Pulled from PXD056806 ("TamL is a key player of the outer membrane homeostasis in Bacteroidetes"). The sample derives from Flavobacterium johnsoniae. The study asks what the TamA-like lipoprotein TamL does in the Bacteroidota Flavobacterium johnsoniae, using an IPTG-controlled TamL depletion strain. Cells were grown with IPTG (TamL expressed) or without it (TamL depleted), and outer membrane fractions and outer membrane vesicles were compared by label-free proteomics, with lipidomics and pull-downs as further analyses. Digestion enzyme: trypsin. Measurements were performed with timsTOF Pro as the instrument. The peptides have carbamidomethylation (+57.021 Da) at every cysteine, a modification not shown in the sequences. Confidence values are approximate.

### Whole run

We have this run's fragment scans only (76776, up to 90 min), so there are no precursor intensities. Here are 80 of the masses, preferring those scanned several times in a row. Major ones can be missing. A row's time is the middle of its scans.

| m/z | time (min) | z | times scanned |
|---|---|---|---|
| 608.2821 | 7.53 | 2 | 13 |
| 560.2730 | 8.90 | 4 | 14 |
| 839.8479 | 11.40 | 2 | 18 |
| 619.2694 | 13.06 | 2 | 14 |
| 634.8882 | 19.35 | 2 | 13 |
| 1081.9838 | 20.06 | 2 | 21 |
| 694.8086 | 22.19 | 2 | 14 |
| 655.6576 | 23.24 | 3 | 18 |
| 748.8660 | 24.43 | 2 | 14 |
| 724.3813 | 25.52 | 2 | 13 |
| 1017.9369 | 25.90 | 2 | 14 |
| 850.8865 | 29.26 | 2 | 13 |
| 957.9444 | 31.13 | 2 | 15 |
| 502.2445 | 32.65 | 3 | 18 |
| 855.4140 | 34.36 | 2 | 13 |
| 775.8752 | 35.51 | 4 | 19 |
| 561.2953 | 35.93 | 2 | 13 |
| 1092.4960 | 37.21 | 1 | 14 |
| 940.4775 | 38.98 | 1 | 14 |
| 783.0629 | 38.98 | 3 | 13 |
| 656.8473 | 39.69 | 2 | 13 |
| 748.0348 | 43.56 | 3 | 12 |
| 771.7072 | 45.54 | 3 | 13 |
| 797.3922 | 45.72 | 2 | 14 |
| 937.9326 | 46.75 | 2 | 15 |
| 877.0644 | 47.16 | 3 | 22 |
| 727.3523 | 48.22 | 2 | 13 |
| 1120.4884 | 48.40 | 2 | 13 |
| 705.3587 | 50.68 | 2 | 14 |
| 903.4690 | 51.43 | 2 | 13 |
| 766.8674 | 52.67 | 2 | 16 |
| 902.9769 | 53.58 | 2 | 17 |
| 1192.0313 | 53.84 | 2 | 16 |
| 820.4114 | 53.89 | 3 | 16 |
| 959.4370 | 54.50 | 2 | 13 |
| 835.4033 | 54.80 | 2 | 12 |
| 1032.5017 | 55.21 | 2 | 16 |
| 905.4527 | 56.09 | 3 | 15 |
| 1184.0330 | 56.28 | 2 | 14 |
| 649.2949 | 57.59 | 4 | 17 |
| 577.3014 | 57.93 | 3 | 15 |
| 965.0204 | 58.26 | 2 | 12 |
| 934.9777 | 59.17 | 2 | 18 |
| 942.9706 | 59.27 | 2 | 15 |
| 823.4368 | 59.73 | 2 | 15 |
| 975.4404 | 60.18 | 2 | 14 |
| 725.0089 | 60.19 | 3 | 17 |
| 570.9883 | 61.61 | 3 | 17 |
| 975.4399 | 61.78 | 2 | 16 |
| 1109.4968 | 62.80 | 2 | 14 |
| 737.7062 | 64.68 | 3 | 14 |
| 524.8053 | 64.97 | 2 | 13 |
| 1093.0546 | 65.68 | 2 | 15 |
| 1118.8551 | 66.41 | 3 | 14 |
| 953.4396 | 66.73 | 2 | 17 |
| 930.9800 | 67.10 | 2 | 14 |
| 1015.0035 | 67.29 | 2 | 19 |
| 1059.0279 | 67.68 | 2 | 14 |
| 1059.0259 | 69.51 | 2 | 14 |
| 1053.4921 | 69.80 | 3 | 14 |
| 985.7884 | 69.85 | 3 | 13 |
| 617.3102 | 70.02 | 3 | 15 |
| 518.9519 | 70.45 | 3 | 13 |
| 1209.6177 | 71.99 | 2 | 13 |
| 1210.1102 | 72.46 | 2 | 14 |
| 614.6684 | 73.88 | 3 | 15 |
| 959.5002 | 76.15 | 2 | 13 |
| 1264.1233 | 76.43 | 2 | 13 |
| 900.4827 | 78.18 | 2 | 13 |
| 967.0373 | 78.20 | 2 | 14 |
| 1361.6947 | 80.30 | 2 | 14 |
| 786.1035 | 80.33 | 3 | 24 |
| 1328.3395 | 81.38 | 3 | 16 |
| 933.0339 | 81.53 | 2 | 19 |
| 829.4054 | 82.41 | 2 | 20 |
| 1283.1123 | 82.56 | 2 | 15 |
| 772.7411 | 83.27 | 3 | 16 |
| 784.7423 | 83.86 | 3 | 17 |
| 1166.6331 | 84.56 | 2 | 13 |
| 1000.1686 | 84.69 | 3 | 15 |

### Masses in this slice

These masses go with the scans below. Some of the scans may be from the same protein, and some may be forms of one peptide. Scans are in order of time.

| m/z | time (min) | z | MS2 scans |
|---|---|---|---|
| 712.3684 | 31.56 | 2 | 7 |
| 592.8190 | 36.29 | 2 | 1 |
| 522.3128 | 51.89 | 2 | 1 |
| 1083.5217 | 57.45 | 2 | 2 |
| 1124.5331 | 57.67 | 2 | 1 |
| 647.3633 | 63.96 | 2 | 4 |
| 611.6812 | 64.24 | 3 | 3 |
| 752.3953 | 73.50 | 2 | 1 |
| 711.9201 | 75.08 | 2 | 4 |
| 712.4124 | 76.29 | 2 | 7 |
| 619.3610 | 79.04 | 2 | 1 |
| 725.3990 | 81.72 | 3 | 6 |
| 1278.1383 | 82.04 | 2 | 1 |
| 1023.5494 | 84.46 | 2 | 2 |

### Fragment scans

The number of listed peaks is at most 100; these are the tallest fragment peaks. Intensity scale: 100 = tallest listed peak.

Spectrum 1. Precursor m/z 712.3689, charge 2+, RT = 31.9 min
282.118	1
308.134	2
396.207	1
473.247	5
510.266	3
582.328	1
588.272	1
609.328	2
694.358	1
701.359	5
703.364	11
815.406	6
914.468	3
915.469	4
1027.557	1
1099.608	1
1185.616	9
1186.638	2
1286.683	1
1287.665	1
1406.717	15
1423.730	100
Assignment: HTSALVNIN[Deamidated]GSPGR, probability 99%
Source protein: TonB-dependent receptor, plug (Fjoh_1490, A5FJU2)
Explained peaks:
| m/z | ion |
|---|---|
| 473.247 | y(5) |
| 588.272 | y(6) |
| 701.359 | y(7) |
| 815.406 | y(8) |
| 914.468 | y(9) |
| 1027.557 | y(10) |
| 1185.616 | y(12) |
| 1286.683 | y(13) |
| 510.266 | b(5) |
| 609.328 | b(6) |
| 308.134 | b(3)-H2O |
| 703.364 | precursor-H2O^2 |
| 1423.730 | precursor |

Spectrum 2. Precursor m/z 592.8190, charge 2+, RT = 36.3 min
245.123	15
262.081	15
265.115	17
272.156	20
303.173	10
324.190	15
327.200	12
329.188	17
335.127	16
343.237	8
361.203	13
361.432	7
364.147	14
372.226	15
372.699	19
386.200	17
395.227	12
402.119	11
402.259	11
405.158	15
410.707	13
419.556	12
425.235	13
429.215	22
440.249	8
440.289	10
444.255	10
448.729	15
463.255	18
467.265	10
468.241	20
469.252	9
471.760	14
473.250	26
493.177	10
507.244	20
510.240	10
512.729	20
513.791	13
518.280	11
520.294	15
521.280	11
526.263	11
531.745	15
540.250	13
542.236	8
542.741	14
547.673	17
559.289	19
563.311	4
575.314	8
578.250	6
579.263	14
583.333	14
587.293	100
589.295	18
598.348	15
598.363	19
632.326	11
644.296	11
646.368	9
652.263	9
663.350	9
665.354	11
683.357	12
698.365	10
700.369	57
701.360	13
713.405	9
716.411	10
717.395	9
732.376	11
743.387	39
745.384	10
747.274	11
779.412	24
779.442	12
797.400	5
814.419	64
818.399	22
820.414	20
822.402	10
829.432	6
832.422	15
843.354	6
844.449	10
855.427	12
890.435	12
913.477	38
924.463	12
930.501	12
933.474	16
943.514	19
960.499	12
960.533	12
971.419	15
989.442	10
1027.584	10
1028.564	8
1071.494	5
Assignment: SALVNINGSPGR, probability 90%
Source protein: TonB-dependent receptor, plug (Fjoh_1490, A5FJU2)
Explained peaks:
| m/z | ion |
|---|---|
| 329.188 | y(3) |
| 473.250 | y(5) |
| 587.293 | y(6) |
| 700.369 | y(7) |
| 814.419 | y(8) |
| 913.477 | y(9) |
| 513.791 | y(10)^2 |
| 272.156 | b(3) |
| 598.363 | b(6) |
| 683.357 | y(7)-NH3 |
| 797.400 | y(8)-NH3 |
| 448.729 | y(9)-NH3^2 |
| 467.265 | b(5)-H2O |
| 468.241 | b(5)-NH3 |
| 440.289 | int(LVNI) |

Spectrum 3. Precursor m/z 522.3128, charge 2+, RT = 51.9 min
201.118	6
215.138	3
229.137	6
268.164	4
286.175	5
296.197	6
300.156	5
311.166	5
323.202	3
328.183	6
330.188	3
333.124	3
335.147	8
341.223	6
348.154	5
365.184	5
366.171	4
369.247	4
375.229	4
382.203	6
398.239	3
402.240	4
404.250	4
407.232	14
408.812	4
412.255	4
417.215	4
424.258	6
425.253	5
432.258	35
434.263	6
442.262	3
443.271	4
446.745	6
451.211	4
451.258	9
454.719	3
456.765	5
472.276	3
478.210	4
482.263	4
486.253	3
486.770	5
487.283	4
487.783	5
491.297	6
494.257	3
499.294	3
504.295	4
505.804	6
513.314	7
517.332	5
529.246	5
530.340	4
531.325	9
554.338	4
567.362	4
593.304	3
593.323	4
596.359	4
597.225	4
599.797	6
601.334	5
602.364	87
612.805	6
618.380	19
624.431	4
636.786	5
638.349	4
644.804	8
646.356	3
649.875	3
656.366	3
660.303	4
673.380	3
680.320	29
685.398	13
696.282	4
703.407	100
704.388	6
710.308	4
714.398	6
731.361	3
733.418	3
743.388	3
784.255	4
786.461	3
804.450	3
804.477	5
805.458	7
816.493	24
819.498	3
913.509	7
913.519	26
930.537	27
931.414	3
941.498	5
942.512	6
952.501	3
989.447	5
Assignment: LNLTAVGVTR, probability 99%
Source protein: TonB-dependent receptor, plug (Fjoh_1490, A5FJU2)
Explained peaks:
| m/z | ion |
|---|---|
| 375.229 | y(3) |
| 432.258 | y(4) |
| 531.325 | y(5) |
| 602.364 | y(6) |
| 703.407 | y(7) |
| 816.493 | y(8) |
| 930.537 | y(9) |
| 341.223 | b(3) |
| 442.262 | b(4) |
| 685.398 | y(7)-H2O |
| 913.509 | y(9)-NH3 |
| 456.765 | y(9)-H2O^2 |
| 323.202 | b(3)-H2O |
| 424.258 | b(4)-H2O |
| 513.314 | precursor-H2O^2 |
| 215.138 | int(LT) |
| 268.164 | int(LTA-H2O) |
| 286.175 | int(LTA) |

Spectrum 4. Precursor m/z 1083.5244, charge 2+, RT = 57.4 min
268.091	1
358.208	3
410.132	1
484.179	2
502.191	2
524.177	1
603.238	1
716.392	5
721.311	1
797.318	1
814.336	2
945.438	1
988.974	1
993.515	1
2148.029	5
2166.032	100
Assignment: GGSDGQTTQIDLNYGTSLGKPG, probability 90%
Source protein: TonB-dependent receptor, plug (Fjoh_1490, A5FJU2)
Explained peaks:
| m/z | ion |
|---|---|
| 358.208 | y(4) |
| 716.392 | y(8) |
| 993.515 | y(10) |
| 502.191 | b(6) |
| 603.238 | b(7) |
| 945.438 | b(10) |
| 484.179 | b(6)-H2O |
| 814.336 | b(9)-H2O |
| 988.974 | b(20)-NH3^2 |
| 2166.032 | precursor |

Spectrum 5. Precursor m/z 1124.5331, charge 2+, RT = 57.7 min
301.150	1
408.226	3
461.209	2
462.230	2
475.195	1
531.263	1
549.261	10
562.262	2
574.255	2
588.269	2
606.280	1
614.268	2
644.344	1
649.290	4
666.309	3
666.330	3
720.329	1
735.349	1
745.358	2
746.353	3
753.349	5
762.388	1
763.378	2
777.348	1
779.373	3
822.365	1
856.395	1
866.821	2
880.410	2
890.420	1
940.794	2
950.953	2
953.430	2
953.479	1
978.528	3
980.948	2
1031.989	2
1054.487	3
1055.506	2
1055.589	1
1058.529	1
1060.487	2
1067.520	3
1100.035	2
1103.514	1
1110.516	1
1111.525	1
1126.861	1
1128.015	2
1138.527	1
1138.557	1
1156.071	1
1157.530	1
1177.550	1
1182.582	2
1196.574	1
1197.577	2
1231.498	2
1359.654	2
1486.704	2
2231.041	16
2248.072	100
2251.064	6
Assignment: ANYISGGVQYGANLSSGSNNFK, probability 99%
Source protein: TonB-dependent receptor, plug (Fjoh_1490, A5FJU2)
Explained peaks:
| m/z | ion |
|---|---|
| 408.226 | y(3) |
| 666.330 | y(6) |
| 753.349 | y(7) |
| 953.479 | y(9) |
| 1067.520 | y(10) |
| 1138.557 | y(11) |
| 1486.704 | y(14) |
| 1031.989 | y(20)^2 |
| 462.230 | b(4) |
| 549.261 | b(5) |
| 606.280 | b(6) |
| 762.388 | b(8) |
| 890.420 | b(9) |
| 1110.516 | b(11) |
| 649.290 | y(6)-NH3 |
| 735.349 | y(7)-H2O |
| 822.365 | y(8)-H2O |
| 1177.550 | y(12)-H2O |
| 531.263 | b(5)-H2O |
| 588.269 | b(6)-H2O |
| 745.358 | b(8)-NH3 |
| 2248.072 | precursor |
| 301.150 | int(SGGV) |
| 1111.525 | b(11) 13C |

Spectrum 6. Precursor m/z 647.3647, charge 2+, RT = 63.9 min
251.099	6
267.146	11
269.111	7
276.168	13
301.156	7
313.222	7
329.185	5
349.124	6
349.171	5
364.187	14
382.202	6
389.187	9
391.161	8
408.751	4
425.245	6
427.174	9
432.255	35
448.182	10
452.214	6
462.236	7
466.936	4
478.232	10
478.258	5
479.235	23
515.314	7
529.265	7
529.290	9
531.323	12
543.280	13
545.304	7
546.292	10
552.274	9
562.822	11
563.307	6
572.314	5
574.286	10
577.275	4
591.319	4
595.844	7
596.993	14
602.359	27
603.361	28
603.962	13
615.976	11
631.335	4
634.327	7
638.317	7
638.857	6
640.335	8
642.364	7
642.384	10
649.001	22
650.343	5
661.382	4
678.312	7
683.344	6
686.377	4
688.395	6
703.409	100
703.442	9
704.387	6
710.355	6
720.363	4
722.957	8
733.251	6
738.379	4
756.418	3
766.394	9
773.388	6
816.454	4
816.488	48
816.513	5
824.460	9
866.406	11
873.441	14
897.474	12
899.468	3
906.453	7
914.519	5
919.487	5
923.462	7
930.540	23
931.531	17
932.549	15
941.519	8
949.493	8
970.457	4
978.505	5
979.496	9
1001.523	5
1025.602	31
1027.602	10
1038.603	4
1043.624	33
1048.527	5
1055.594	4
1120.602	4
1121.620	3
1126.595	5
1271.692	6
Against scan 3, this peptide measures about 250.10 Da heavier. The peaks in common include scan 3's y(4), y(5), y(6), y(7), y(8) and y(9). Shifted by that mass: scan 3's b(3) to 591.319 (b(5) here).
Assignment: SYLNLTAVGVTR, probability 99%
Source protein: TonB-dependent receptor, plug (Fjoh_1490, A5FJU2)
Explained peaks:
| m/z | ion |
|---|---|
| 276.168 | y(2) |
| 432.255 | y(4) |
| 531.323 | y(5) |
| 602.359 | y(6) |
| 703.409 | y(7) |
| 816.488 | y(8) |
| 408.751 | y(8)^2 |
| 930.540 | y(9) |
| 1043.624 | y(10) |
| 251.099 | b(2) |
| 364.187 | b(3) |
| 478.232 | b(4) |
| 591.319 | b(5) |
| 919.487 | b(9) |
| 686.377 | y(7)-NH3 |
| 1025.602 | y(10)-H2O |
| 574.286 | b(5)-NH3 |
| 1001.523 | b(10)-NH3 |
| 638.857 | precursor-NH3^2 |
| 329.185 | int(NLT) |

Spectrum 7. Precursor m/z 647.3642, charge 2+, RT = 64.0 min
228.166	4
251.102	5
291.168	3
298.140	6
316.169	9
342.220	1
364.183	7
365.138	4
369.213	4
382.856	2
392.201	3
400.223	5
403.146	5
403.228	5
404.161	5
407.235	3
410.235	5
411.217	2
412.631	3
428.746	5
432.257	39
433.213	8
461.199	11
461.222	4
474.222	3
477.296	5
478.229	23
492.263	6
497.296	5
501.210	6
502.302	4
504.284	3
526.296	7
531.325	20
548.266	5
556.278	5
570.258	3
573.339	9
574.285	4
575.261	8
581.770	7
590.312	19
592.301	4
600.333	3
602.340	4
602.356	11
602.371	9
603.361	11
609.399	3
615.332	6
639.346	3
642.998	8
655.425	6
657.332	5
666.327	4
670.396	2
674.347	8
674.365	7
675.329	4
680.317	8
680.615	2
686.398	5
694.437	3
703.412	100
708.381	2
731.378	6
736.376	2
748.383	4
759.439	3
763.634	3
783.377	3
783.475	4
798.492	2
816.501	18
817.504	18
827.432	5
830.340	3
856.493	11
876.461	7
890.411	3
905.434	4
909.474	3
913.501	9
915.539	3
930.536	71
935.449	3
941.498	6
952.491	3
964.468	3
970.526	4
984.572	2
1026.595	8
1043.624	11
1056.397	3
Same precursor as scan 6 and at about the same time. Shared peaks include scan 6's b(4), y(4), y(5), y(6), y(7), y(8), y(9) and y(10).
Assignment: SYLNLTAVGVTR, probability 99%
Source protein: TonB-dependent receptor, plug (Fjoh_1490, A5FJU2)
Explained peaks:
| m/z | ion |
|---|---|
| 432.257 | y(4) |
| 531.325 | y(5) |
| 602.356 | y(6) |
| 703.412 | y(7) |
| 816.501 | y(8) |
| 930.536 | y(9) |
| 1043.624 | y(10) |
| 251.102 | b(2) |
| 364.183 | b(3) |
| 478.229 | b(4) |
| 798.492 | y(8)-H2O |
| 913.501 | y(9)-NH3 |
| 1026.595 | y(10)-NH3 |
| 461.199 | b(4)-NH3 |
| 574.285 | b(5)-NH3 |
| 674.347 | b(6)-H2O |
| 675.329 | b(6)-NH3 |
| 504.284 | int(YLNL) |
| 817.504 | y(8) 13C |

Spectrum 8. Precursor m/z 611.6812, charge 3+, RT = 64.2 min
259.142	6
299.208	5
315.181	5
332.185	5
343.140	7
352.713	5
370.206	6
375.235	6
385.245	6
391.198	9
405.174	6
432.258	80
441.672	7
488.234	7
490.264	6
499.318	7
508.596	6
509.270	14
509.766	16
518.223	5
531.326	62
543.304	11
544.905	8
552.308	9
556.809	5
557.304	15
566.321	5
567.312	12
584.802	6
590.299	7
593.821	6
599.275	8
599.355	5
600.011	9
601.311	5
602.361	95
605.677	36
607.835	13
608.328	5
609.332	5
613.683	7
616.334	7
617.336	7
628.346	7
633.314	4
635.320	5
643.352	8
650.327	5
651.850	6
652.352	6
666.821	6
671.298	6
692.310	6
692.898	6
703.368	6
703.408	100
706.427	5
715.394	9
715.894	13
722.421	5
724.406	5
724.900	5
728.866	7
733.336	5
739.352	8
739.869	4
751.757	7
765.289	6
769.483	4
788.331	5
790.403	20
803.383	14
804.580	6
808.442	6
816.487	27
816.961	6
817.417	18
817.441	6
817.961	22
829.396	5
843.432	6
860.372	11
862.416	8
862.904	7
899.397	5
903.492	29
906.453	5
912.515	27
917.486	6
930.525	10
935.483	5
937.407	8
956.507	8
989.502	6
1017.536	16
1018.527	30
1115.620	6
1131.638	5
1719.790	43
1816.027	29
Relative to scan 6, this peptide measures about 539.31 Da heavier. Shared peaks include scan 6's y(4), y(5), y(6), y(7), y(8) and y(9). Shifted by that mass: that scan's b(2) to 790.403 (b(8) here), b(3) to 903.492 (b(9) here), b(4) to 1017.536 (b(10) here).
Assignment: SLGKPGSYLNLTAVGVTR, probability 99%
Source protein: TonB-dependent receptor, plug (Fjoh_1490, A5FJU2)
Explained peaks:
| m/z | ion |
|---|---|
| 375.235 | y(3) |
| 432.258 | y(4) |
| 531.326 | y(5) |
| 602.361 | y(6) |
| 703.408 | y(7) |
| 816.487 | y(8) |
| 930.525 | y(9) |
| 724.406 | y(14)^2 |
| 816.961 | y(16)^2 |
| 790.403 | b(8) |
| 903.492 | b(9) |
| 1017.536 | b(10) |
| 509.270 | b(10)^2 |
| 616.334 | b(12)^2 |
| 651.850 | b(13)^2 |
| 259.142 | y(2)-NH3 |
| 912.515 | y(9)-H2O |
| 715.394 | y(14)-H2O^2 |
| 715.894 | y(14)-NH3^2 |
| 808.442 | y(16)-NH3^2 |
| 609.332 | b(7)-H2O |
| 556.809 | b(11)-H2O^2 |
| 557.304 | b(11)-NH3^2 |
| 607.835 | b(12)-NH3^2 |
| 643.352 | b(13)-NH3^2 |
| 605.677 | precursor-H2O^3 |
| 299.208 | int(LGK) |
| 370.206 | int(KPGS) |
| 385.245 | int(LTAV) |
| 391.198 | int(YLN) |
| 405.174 | int(PGSY) |
| 652.352 | b(13)^2 13C |

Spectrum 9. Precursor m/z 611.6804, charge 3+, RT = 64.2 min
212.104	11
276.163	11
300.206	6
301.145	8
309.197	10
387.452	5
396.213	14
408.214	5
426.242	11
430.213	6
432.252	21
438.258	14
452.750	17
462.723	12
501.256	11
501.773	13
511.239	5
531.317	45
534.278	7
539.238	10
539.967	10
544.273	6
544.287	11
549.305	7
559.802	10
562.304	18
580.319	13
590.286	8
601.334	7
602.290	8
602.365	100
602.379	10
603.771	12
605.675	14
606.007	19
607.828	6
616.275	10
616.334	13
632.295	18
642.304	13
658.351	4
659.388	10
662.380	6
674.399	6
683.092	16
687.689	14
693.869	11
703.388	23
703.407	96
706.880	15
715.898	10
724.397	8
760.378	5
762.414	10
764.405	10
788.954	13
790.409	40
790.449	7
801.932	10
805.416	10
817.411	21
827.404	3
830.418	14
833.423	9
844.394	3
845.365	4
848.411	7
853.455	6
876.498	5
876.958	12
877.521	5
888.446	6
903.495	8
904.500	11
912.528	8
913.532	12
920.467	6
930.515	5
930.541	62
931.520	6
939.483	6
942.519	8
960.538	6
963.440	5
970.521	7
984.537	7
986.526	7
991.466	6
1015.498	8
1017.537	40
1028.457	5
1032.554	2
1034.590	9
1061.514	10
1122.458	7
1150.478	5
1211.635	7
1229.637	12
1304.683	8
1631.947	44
Same precursor as scan 8 and at about the same time. The peaks in common include that scan's b(10), b(12)^2, y(4), y(5), y(6), y(7), y(9) and y(14)^2.
Assignment: SLGKPGSYLNLTAVGVTR, probability 99%
Source protein: TonB-dependent receptor, plug (Fjoh_1490, A5FJU2)
Explained peaks:
| m/z | ion |
|---|---|
| 276.163 | y(2) |
| 432.252 | y(4) |
| 531.317 | y(5) |
| 602.365 | y(6) |
| 703.407 | y(7) |
| 930.541 | y(9) |
| 724.397 | y(14)^2 |
| 790.409 | b(8) |
| 903.495 | b(9) |
| 1017.537 | b(10) |
| 616.334 | b(12)^2 |
| 912.528 | y(9)-H2O |
| 715.898 | y(14)-NH3^2 |
| 607.828 | b(12)-NH3^2 |
| 762.414 | a(8) |
| 605.675 | precursor-H2O^3 |
| 606.007 | precursor-NH3^3 |

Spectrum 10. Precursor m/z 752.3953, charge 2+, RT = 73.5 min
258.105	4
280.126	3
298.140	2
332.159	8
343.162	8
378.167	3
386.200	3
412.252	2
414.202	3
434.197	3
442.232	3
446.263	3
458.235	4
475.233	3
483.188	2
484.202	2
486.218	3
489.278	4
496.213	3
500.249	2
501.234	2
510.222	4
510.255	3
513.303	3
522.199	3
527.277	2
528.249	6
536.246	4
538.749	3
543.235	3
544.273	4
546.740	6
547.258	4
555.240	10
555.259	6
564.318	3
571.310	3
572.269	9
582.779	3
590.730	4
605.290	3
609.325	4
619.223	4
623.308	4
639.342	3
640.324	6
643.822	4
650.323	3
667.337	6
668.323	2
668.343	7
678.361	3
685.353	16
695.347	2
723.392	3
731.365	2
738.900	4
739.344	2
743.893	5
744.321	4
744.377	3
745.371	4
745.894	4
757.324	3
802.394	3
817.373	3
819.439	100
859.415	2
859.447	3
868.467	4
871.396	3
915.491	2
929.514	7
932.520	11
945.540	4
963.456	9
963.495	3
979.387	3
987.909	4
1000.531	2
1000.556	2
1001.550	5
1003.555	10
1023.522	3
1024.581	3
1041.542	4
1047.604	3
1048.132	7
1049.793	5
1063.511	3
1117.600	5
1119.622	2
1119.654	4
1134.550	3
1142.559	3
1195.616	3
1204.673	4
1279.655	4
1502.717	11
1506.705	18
Assignment: GTDLNAIPSFAIER, probability 80%
Source protein: TonB-dependent receptor, plug (Fjoh_1490, A5FJU2), if the peptide is right
Explained peaks:
| m/z | ion |
|---|---|
| 819.439 | y(7) |
| 932.520 | y(8) |
| 1003.555 | y(9) |
| 1117.600 | y(10) |
| 501.234 | b(5) |
| 572.269 | b(6) |
| 685.353 | b(7) |
| 915.491 | y(8)-NH3 |
| 484.202 | b(5)-NH3 |
| 555.240 | b(6)-NH3 |
| 667.337 | b(7)-H2O |
| 668.323 | b(7)-NH3 |
| 544.273 | a(6) |
| 743.893 | precursor-NH3^2 |
| 332.159 | int(PSF) |
| 343.162 | int(DLN) |
| 414.202 | int(DLNA) |

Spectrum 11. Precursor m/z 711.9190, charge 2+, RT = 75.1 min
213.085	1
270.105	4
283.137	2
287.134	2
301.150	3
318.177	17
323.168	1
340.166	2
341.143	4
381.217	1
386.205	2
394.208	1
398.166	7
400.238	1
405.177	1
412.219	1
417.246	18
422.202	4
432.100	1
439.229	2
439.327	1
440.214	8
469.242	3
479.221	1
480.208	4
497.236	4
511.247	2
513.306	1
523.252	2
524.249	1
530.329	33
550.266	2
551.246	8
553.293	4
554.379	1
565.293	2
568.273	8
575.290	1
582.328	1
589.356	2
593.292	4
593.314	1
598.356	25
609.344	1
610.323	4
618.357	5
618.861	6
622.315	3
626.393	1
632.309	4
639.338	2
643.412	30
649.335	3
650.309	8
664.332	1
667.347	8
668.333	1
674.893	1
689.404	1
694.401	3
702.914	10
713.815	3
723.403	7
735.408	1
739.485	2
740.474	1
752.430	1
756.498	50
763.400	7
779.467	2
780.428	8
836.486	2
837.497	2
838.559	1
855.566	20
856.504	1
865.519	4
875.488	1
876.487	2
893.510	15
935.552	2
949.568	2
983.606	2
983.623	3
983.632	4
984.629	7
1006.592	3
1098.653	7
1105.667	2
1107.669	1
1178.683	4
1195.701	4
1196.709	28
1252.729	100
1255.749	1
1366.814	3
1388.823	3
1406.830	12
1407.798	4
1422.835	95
Assignment: GLGPDQVLILVNGK, probability 99%
Source protein: TonB-dependent receptor, plug (Fjoh_1490, A5FJU2)
Explained peaks:
| m/z | ion |
|---|---|
| 318.177 | y(3) |
| 417.246 | y(4) |
| 530.329 | y(5) |
| 643.412 | y(6) |
| 756.498 | y(7) |
| 855.566 | y(8) |
| 983.623 | y(9) |
| 1098.653 | y(10) |
| 1195.701 | y(11) |
| 598.356 | y(11)^2 |
| 1252.729 | y(12) |
| 440.214 | b(5) |
| 568.273 | b(6) |
| 667.347 | b(7) |
| 780.428 | b(8) |
| 893.510 | b(9) |
| 1006.592 | b(10) |
| 1105.667 | b(11) |
| 301.150 | y(3)-NH3 |
| 513.306 | y(5)-NH3 |
| 626.393 | y(6)-NH3 |
| 1178.683 | y(11)-NH3 |
| 589.356 | y(11)-H2O^2 |
| 618.357 | y(12)-NH3^2 |
| 674.893 | y(13)-NH3^2 |
| 422.202 | b(5)-H2O |
| 550.266 | b(6)-H2O |
| 551.246 | b(6)-NH3 |
| 649.335 | b(7)-H2O |
| 650.309 | b(7)-NH3 |
| 763.400 | b(8)-NH3 |
| 876.487 | b(9)-NH3 |
| 412.219 | a(5) |
| 752.430 | a(8) |
| 865.519 | a(9) |
| 702.914 | precursor-H2O^2 |
| 1422.835 | precursor |
| 213.085 | int(PD) |
| 341.143 | int(PDQ) |
| 398.166 | int(GPDQ) |
| 439.327 | int(VLIL) |
| 618.861 | y(12)-NH3^2 13C |

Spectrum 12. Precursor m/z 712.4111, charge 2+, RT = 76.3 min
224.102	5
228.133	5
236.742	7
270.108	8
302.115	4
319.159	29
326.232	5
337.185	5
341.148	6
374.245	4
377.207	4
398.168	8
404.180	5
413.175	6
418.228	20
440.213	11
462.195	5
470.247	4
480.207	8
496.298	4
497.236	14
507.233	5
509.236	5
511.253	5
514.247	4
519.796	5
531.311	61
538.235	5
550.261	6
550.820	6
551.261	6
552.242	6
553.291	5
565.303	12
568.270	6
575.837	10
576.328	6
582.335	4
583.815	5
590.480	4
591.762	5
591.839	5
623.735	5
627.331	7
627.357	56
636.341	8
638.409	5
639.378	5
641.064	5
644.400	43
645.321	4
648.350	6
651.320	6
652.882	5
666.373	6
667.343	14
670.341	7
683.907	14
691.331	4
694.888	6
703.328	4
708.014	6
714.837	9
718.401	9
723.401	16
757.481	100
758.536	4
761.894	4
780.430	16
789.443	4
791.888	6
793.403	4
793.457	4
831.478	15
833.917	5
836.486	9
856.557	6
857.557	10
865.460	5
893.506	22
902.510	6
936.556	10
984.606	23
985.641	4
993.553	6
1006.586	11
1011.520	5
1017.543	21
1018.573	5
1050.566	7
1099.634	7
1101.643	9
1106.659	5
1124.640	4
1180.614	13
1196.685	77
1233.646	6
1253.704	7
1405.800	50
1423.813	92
Compared with scan 11, this peptide measures about 0.98 Da heavier. The peaks in common include scan 11's b(5), b(6), b(7), b(8), b(9) and b(10). Moved by the same mass: that scan's y(3) to 319.159, y(4) to 418.228, y(5) to 531.311, y(6) to 644.400, y(7) to 757.481.
Assignment: GLGPDQVLILVN[Deamidated]GK, probability 95%
Source protein: TonB-dependent receptor, plug (Fjoh_1490, A5FJU2)
Explained peaks:
| m/z | ion |
|---|---|
| 319.159 | y(3) |
| 418.228 | y(4) |
| 531.311 | y(5) |
| 644.400 | y(6) |
| 757.481 | y(7) |
| 856.557 | y(8) |
| 984.606 | y(9) |
| 1099.634 | y(10) |
| 1196.685 | y(11) |
| 1253.704 | y(12) |
| 627.357 | y(12)^2 |
| 683.907 | y(13)^2 |
| 228.133 | b(3) |
| 440.213 | b(5) |
| 568.270 | b(6) |
| 667.343 | b(7) |
| 780.430 | b(8) |
| 893.506 | b(9) |
| 1006.586 | b(10) |
| 550.261 | b(6)-H2O |
| 1423.813 | precursor |
| 270.108 | int(GPD) |
| 398.168 | int(GPDQ) |

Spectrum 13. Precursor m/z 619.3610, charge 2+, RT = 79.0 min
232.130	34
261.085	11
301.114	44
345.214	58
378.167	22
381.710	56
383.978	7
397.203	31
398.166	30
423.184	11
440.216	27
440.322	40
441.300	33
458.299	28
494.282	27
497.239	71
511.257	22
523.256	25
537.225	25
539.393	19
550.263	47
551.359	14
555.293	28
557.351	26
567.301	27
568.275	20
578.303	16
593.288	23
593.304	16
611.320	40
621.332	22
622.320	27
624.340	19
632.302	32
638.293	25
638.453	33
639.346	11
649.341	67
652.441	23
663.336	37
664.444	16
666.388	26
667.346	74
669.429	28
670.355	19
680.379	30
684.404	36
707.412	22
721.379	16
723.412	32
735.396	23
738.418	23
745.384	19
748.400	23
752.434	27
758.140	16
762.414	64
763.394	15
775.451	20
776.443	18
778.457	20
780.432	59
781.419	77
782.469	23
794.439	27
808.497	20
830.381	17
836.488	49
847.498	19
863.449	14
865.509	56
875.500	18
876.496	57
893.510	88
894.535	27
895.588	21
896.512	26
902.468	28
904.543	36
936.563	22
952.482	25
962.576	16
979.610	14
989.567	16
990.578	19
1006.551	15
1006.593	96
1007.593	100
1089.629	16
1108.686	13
Compared with scan 11, the neutral mass is about 185.12 Da lighter. Recurring here: that scan's b(5), b(6), b(7), b(8), b(9) and b(10). Shifted by that mass: scan 11's y(4) to 232.130 (y(2) here), y(5) to 345.214 (y(3) here), y(6) to 458.299 (y(4) here).
Assignment: GLGPDQVLILVN, probability 99%
Source protein: TonB-dependent receptor, plug (Fjoh_1490, A5FJU2)
Explained peaks:
| m/z | ion |
|---|---|
| 232.130 | y(2) |
| 345.214 | y(3) |
| 458.299 | y(4) |
| 440.216 | b(5) |
| 568.275 | b(6) |
| 667.346 | b(7) |
| 780.432 | b(8) |
| 893.510 | b(9) |
| 1006.593 | b(10) |
| 896.512 | y(8)-NH3 |
| 550.263 | b(6)-H2O |
| 649.341 | b(7)-H2O |
| 762.414 | b(8)-H2O |
| 763.394 | b(8)-NH3 |
| 875.500 | b(9)-H2O |
| 876.496 | b(9)-NH3 |
| 989.567 | b(10)-NH3 |
| 639.346 | a(7) |
| 752.434 | a(8) |
| 398.166 | int(GPDQ) |
| 666.388 | int(PDQVLI) |
| 990.578 | b(10)-NH3 13C |
| 1007.593 | b(10) 13C |

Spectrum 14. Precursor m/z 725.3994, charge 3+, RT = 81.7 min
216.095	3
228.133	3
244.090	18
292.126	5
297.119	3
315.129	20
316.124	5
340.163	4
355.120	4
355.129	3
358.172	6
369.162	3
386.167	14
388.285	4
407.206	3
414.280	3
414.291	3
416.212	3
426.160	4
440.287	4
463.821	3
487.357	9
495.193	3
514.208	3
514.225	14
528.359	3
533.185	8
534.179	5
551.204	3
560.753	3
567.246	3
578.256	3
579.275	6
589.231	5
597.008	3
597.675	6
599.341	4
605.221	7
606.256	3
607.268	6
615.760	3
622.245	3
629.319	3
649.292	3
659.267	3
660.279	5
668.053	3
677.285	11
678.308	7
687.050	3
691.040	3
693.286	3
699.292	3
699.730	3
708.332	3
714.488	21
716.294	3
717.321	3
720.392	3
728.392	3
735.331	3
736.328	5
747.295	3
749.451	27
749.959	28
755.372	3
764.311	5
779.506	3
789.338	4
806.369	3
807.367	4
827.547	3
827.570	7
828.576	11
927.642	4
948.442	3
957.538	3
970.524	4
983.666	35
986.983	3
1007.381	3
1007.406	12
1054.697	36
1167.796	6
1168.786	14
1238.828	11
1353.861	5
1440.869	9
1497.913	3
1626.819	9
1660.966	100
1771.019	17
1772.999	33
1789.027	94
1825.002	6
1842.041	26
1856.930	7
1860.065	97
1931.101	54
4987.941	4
Assignment: DGAAAQYGSDAIAGVINIVLKK, probability 99%
Source protein: TonB-dependent receptor, plug (Fjoh_1490, A5FJU2)
Explained peaks:
| m/z | ion |
|---|---|
| 388.285 | y(3) |
| 487.357 | y(4) |
| 714.488 | y(6) |
| 827.570 | y(7) |
| 414.291 | y(7)^2 |
| 463.821 | y(8)^2 |
| 983.666 | y(9) |
| 1054.697 | y(10) |
| 1167.796 | y(11) |
| 1238.828 | y(12) |
| 1353.861 | y(13) |
| 1440.869 | y(14) |
| 1497.913 | y(15) |
| 749.451 | y(15)^2 |
| 1660.966 | y(16) |
| 1789.027 | y(17) |
| 1860.065 | y(18) |
| 1931.101 | y(19) |
| 668.053 | y(20)^3 |
| 244.090 | b(3) |
| 315.129 | b(4) |
| 386.167 | b(5) |
| 514.225 | b(6) |
| 677.285 | b(7) |
| 1007.406 | b(11) |
| 1771.019 | y(17)-H2O |
| 1842.041 | y(18)-H2O |
| 957.538 | y(19)-NH3^2 |
| 297.119 | b(4)-H2O |
| 659.267 | b(7)-H2O |
| 716.294 | b(8)-H2O |
| 216.095 | a(3) |
| 358.172 | a(5) |
| 649.292 | a(7) |
| 228.133 | int(IN) |
| 440.287 | int(VINI) |
| 749.959 | y(15)^2 13C |

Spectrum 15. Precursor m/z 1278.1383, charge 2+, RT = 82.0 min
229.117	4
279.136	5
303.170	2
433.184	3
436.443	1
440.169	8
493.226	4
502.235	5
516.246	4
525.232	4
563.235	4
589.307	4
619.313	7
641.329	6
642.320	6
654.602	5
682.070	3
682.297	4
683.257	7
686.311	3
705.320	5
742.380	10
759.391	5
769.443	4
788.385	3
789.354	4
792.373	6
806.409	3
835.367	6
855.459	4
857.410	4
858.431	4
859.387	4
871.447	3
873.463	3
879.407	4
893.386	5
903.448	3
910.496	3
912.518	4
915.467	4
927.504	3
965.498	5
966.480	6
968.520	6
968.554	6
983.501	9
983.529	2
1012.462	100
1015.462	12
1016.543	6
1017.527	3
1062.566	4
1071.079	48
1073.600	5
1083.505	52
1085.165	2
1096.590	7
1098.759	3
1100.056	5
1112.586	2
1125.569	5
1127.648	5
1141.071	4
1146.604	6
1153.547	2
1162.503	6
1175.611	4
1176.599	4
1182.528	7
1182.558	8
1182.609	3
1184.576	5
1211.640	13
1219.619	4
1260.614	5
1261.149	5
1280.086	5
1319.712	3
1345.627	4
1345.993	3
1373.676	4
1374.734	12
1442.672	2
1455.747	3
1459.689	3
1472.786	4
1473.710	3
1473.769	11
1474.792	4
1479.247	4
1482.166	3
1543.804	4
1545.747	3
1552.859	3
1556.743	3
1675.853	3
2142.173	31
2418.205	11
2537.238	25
Assignment: GAPQTSVTQILNYVAPSFTSNATST, probability 90%
Source protein: TonB-dependent receptor, plug (Fjoh_1490, A5FJU2)
Explained peaks:
| m/z | ion |
|---|---|
| 493.226 | y(5) |
| 1012.462 | y(10) |
| 1083.505 | y(11) |
| 1182.558 | y(12) |
| 1345.627 | y(13) |
| 1459.689 | y(14) |
| 641.329 | b(7) |
| 742.380 | b(8) |
| 983.529 | b(10) |
| 1096.590 | b(11) |
| 1472.786 | b(14) |
| 1543.804 | b(15) |
| 563.235 | y(6)-NH3 |
| 1442.672 | y(14)-NH3 |
| 525.232 | b(6)-NH3 |
| 965.498 | b(10)-H2O |
| 966.480 | b(10)-NH3 |
| 1455.747 | b(14)-NH3 |
| 2418.205 | b(24)-H2O |

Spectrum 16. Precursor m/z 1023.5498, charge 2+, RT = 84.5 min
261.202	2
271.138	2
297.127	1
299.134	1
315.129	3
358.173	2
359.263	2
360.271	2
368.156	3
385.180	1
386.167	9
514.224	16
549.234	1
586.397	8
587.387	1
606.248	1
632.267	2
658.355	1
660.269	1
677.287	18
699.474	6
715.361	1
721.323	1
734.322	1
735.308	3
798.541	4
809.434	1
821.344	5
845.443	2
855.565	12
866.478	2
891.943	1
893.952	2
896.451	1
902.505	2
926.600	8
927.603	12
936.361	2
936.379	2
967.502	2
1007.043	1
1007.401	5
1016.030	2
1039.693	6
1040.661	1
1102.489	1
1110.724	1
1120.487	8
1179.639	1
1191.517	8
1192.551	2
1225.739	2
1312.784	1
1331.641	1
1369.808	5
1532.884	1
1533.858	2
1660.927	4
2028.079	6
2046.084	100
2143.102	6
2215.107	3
Relative to scan 14, the neutral mass is about 128.09 Da lighter. Recurring here: scan 14's b(4), b(5), b(6), b(7) and b(11). Moved by the same mass: that scan's y(4) to 359.263 (y(3) here), y(6) to 586.397 (y(5) here), y(7) to 699.474 (y(6) here), y(9) to 855.565 (y(8) here), y(10) to 926.600 (y(9) here).
Assignment: DGAAAQYGSDAIAGVINIVLK, probability 99%
Source protein: TonB-dependent receptor, plug (Fjoh_1490, A5FJU2)
Explained peaks:
| m/z | ion |
|---|---|
| 359.263 | y(3) |
| 586.397 | y(5) |
| 699.474 | y(6) |
| 798.541 | y(7) |
| 855.565 | y(8) |
| 926.600 | y(9) |
| 1039.693 | y(10) |
| 1110.724 | y(11) |
| 1225.739 | y(12) |
| 1312.784 | y(13) |
| 1369.808 | y(14) |
| 1532.884 | y(15) |
| 1660.927 | y(16) |
| 866.478 | y(17)^2 |
| 315.129 | b(4) |
| 386.167 | b(5) |
| 514.224 | b(6) |
| 677.287 | b(7) |
| 734.322 | b(8) |
| 821.344 | b(9) |
| 936.361 | b(10) |
| 1007.401 | b(11) |
| 1120.487 | b(12) |
| 1191.517 | b(13) |
| 368.156 | b(5)-H2O |
| 660.269 | b(7)-NH3 |
| 1102.489 | b(12)-H2O |
| 358.173 | a(5) |
| 2046.084 | precursor |
| 271.138 | int(AAQ) |

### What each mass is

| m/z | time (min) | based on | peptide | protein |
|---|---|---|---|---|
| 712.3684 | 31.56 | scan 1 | HTSALVNIN[Deamidated]GSPGR | TonB-dependent receptor, plug (A5FJU2) |
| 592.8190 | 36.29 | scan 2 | SALVNINGSPGR | TonB-dependent receptor, plug (A5FJU2) |
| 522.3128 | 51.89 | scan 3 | LNLTAVGVTR | TonB-dependent receptor, plug (A5FJU2) |
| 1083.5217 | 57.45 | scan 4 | GGSDGQTTQIDLNYGTSLGKPG | TonB-dependent receptor, plug (A5FJU2) |
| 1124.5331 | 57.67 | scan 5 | ANYISGGVQYGANLSSGSNNFK | TonB-dependent receptor, plug (A5FJU2) |
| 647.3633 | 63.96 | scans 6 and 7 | SYLNLTAVGVTR | TonB-dependent receptor, plug (A5FJU2) |
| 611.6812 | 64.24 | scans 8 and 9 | SLGKPGSYLNLTAVGVTR | TonB-dependent receptor, plug (A5FJU2) |
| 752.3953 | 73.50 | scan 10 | GTDLNAIPSFAIER (uncertain) | TonB-dependent receptor, plug (A5FJU2), if the peptide is right |
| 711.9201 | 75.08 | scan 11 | GLGPDQVLILVNGK | TonB-dependent receptor, plug (A5FJU2) |
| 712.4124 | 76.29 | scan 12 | GLGPDQVLILVN[Deamidated]GK | TonB-dependent receptor, plug (A5FJU2) |
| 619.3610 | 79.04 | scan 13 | GLGPDQVLILVN | TonB-dependent receptor, plug (A5FJU2) |
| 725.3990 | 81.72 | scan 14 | DGAAAQYGSDAIAGVINIVLKK | TonB-dependent receptor, plug (A5FJU2) |
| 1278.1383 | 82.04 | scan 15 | GAPQTSVTQILNYVAPSFTSNATST | TonB-dependent receptor, plug (A5FJU2) |
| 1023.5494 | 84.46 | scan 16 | DGAAAQYGSDAIAGVINIVLK | TonB-dependent receptor, plug (A5FJU2) |

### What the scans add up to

- Scans 1, 2, 3, 4, 5, 6, 7, 8, 9, 11, 12, 13, 14, 15 and 16: 12 peptides of TonB-dependent receptor, plug (Fjoh_1490, A5FJU2). These scans cover residues 67-91, 105-118, 121-134, 157-178 and 180-235 of its 948 residues. Scan 10 may belong here too.